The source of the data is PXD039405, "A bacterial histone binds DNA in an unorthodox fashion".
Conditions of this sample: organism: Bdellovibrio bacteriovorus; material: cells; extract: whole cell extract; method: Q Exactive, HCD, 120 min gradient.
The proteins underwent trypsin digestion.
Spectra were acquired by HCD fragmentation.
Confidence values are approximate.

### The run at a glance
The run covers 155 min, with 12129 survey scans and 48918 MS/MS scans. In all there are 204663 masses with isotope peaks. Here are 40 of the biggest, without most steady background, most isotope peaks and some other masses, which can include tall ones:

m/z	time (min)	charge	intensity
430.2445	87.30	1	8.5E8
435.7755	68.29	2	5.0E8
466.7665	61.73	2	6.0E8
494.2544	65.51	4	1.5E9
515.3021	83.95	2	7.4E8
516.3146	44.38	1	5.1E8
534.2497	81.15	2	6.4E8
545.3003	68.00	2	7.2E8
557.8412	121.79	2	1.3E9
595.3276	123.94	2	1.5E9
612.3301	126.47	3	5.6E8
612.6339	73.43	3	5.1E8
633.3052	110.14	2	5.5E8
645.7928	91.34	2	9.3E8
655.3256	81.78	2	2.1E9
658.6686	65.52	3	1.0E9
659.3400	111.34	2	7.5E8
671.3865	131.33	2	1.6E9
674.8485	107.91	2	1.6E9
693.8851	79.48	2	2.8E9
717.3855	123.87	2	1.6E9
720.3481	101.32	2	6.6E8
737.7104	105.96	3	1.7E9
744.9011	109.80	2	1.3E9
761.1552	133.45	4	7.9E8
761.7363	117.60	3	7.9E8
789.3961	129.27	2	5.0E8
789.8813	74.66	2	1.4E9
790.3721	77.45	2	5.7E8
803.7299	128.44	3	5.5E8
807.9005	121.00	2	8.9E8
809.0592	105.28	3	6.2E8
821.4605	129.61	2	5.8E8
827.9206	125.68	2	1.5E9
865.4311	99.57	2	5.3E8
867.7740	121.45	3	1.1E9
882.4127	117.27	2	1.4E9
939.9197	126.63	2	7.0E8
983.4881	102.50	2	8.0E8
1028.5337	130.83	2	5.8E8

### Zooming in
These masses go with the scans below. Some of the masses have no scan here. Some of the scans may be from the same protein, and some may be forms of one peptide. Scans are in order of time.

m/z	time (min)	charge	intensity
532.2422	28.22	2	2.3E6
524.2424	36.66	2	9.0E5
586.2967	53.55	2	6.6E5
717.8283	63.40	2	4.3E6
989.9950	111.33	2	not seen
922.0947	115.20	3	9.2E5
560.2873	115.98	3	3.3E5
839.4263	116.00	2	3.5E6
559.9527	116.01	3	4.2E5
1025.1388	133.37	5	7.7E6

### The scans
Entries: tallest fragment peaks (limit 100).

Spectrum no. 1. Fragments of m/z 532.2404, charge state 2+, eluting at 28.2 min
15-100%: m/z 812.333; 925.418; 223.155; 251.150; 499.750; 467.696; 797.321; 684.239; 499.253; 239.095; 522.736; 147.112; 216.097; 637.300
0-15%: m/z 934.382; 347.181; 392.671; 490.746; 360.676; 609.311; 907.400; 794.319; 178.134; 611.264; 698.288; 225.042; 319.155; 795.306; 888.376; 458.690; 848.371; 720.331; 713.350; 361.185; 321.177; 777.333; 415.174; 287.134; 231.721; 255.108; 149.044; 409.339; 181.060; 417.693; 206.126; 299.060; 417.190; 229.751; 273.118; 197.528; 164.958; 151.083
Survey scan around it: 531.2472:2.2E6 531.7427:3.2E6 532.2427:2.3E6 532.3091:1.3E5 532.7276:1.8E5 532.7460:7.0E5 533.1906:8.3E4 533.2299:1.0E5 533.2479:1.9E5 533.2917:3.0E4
Top candidate: SQAPQEEM[Oxidation]K
Certainty: probable
From: Lipoprotein (Bd0803, Q6MPP5)
Explained peaks: 147.112 [y1], 216.097 [b2], 287.134 [b3], 777.333 [y6], 848.371 [y7]

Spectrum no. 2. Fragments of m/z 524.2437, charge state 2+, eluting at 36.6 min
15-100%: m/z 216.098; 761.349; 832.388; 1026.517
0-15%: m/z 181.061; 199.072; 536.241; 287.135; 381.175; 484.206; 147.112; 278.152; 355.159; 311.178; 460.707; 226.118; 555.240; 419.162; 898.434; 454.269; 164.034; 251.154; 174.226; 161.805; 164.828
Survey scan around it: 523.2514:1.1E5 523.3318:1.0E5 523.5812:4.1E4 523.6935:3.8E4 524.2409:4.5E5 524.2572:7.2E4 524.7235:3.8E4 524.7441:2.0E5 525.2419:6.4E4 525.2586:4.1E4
Relative to scan 1, the neutral mass is about 15.99 Da lighter. Recurring here: that scan's b2, b3 and y1. Moved by the same mass: scan 1's y6 to 761.349, y7 to 832.388.
Top candidate: SQAPQEEMK
Certainty: confident
From: Lipoprotein (Bd0803, Q6MPP5)
Explained peaks: 147.112 [y1], 199.072 [b2-NH3], 216.098 [b2], 226.118 [PQ internal], 278.152 [y2], 287.135 [b3], 355.159 [PQE internal], 381.175 [y6 2+], 484.206 [PQEE internal], 536.241 [y4], 761.349 [y6], 832.388 [y7]

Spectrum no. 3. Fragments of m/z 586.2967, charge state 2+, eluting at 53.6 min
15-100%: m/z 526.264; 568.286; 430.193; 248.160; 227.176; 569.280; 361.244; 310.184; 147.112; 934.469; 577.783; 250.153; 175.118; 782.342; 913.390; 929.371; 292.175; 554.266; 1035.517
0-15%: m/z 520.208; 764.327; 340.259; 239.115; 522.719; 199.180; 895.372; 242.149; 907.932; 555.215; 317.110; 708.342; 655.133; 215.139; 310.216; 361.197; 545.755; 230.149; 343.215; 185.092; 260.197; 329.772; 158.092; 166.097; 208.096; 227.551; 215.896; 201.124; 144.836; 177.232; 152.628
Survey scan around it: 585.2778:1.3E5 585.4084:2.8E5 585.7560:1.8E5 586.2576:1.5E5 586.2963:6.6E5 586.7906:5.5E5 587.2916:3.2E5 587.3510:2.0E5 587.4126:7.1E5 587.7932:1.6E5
Top candidate: unassigned

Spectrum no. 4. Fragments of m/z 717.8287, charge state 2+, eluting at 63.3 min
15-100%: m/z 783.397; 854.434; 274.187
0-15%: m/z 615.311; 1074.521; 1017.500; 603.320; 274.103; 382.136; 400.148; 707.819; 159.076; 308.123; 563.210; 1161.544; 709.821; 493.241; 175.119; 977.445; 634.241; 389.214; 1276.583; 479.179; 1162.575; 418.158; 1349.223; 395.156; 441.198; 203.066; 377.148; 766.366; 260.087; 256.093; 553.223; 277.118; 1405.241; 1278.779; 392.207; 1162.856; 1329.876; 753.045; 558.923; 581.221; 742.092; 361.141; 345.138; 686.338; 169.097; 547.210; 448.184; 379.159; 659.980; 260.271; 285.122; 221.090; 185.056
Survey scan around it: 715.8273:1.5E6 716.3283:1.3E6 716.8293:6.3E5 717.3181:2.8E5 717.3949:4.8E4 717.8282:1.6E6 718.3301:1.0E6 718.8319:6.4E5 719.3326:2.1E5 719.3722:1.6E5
Top candidate: SADSGYAPAPEDVR
Certainty: confident
From: Lipoprotein (Bd0803, Q6MPP5)
Explained peaks: 159.076 [b2], 169.097 [AP internal], 175.119 [y1], 185.056 [DS-H2O internal], 203.066 [DS internal], 221.090 [GY internal], 256.093 [b3-H2O], 260.087 [DSG internal], 274.103 [b3], 274.187 [y2], 308.123 [SGY internal], 361.141 [b4], 379.159 [SGYA internal], 389.214 [y3], 392.207 [y7 2+], 400.148 [b5-H2O], 418.158 [b5], 441.198 [PEDV internal], 553.223 [a6], 563.210 [b6-H2O], 581.221 [b6], 615.311 [y5], 634.241 [b7-H2O], 686.338 [y6], 766.366 [y7-NH3], 783.397 [y7], 854.434 [y8], 1017.500 [y9], 1074.521 [y10], 1161.544 [y11], 1276.583 [y12]

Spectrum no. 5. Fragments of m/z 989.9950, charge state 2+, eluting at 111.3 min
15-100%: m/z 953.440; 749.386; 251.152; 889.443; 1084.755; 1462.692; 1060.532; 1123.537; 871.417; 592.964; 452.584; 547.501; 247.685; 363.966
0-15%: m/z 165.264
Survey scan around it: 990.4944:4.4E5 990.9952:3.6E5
Top candidate: GLIESQDIAVGM[Oxidation]PQDYVK
Certainty: possible
From: Lipoprotein (Bd0803, Q6MPP5), if the peptide is right
Explained peaks: 749.386 [y6], 889.443 [y8-CH4SO], 953.440 [y8], 1123.537 [y10], 1462.692 [y13-NH3]

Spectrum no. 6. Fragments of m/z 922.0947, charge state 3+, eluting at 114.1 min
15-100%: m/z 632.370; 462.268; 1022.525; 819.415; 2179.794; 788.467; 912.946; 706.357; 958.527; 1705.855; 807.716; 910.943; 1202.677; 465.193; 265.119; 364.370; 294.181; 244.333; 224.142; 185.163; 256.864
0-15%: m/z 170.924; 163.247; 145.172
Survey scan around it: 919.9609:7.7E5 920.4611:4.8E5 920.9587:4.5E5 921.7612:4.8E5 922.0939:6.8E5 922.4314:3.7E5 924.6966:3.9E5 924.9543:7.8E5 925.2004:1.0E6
Top candidate: no reliable match

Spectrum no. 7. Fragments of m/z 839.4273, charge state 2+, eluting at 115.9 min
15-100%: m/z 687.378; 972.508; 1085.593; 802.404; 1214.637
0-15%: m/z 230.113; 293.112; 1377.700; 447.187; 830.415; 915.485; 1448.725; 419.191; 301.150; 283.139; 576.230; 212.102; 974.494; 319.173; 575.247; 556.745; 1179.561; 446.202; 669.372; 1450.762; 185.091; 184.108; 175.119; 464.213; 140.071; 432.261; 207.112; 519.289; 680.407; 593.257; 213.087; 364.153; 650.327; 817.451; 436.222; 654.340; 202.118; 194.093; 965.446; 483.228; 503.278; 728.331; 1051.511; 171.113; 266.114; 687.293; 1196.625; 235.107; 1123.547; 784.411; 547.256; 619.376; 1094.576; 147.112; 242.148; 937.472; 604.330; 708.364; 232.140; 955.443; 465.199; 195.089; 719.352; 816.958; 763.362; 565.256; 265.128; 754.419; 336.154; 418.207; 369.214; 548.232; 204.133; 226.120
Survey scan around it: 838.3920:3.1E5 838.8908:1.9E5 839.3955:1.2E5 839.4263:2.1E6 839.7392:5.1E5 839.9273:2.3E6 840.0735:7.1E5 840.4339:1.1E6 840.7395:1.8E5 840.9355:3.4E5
Top candidate: QTAYELGLDPASLSGR
Certainty: confident
From: Lipoprotein (Bd0803, Q6MPP5)
Explained peaks: 171.113 [LG internal], 175.119 [y1], 202.118 [a2], 207.112 [AY-CO internal], 212.102 [b2-H2O], 213.087 [b2-NH3], 230.113 [b2], 232.140 [y2], 235.107 [AY internal], 283.139 [b3-H2O], 293.112 [YE internal], 301.150 [b3], 319.173 [y3], 336.154 [TAY internal], 364.153 [AYE internal], 369.214 [PASL internal], 432.261 [y4], 436.222 [a4], 446.202 [b4-H2O], 447.187 [b4-NH3], 464.213 [b4], 465.199 [TAYE internal], 519.289 [y5], 575.247 [b5-H2O], 576.230 [b5-NH3], 593.257 [b5], 669.372 [y7-H2O], 687.378 [y7], 763.362 [b7], 802.404 [y8], 830.415 [precursor-H2O 2+], 915.485 [y9], 972.508 [y10], 1085.593 [y11], 1196.625 [y12-H2O], 1214.637 [y12], 1377.700 [y13], 1448.725 [y14]

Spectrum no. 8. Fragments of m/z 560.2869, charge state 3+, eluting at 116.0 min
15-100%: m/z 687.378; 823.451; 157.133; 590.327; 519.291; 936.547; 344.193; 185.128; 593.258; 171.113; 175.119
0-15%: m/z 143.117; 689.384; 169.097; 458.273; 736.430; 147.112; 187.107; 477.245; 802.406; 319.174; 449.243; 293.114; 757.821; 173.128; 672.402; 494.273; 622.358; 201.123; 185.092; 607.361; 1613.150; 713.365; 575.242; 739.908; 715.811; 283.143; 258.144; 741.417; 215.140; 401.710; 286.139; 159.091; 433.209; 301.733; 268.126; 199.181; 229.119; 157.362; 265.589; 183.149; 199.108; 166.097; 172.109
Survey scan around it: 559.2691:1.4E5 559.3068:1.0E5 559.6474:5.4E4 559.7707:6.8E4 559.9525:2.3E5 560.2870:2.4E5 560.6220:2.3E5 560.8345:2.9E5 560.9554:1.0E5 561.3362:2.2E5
Top candidate: QTAYELGLDPASLSGR selected as M+1
Certainty: probable
From: Lipoprotein (Bd0803, Q6MPP5)
Explained peaks: 143.117 [LG-CO internal], 169.097 [PA internal], 171.113 [LG internal], 173.128 [SL-CO internal], 175.119 [y1], 201.123 [SL internal], 229.119 [LD internal], 258.144 [LSG internal], 283.143 [b3-H2O], 286.139 [GLD internal], 293.114 [YE internal], 319.174 [y3], 344.193 [y7 2+], 401.710 [y8 2+], 449.243 [y9-H2O 2+], 519.291 [y5], 575.242 [b5-H2O], 590.327 [y6], 593.258 [b5], 687.378 [y7], 802.406 [y8]

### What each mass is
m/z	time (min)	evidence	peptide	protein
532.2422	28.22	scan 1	SQAPQEEM[Oxidation]K	Lipoprotein (Q6MPP5)
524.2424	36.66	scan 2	SQAPQEEMK	Lipoprotein (Q6MPP5)
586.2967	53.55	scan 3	unlabelled	-
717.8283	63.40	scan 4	SADSGYAPAPEDVR	Lipoprotein (Q6MPP5)
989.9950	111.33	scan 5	GLIESQDIAVGM[Oxidation]PQDYVK (uncertain)	Lipoprotein (Q6MPP5), if the peptide is right
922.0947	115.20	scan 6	unlabelled	-
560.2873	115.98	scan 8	QTAYELGLDPASLSGR selected as M+1	Lipoprotein (Q6MPP5)
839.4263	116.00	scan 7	QTAYELGLDPASLSGR	Lipoprotein (Q6MPP5)
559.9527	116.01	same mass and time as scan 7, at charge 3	QTAYELGLDPASLSGR	Lipoprotein (Q6MPP5)
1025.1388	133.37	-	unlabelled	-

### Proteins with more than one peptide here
- Scans 1, 2, 4, 7 and 8: 3 peptides of Lipoprotein (Bd0803, Q6MPP5). These scans cover residues 24-37, 53-68 and 133-141 of its 213 residues. Scan 5 may belong here too.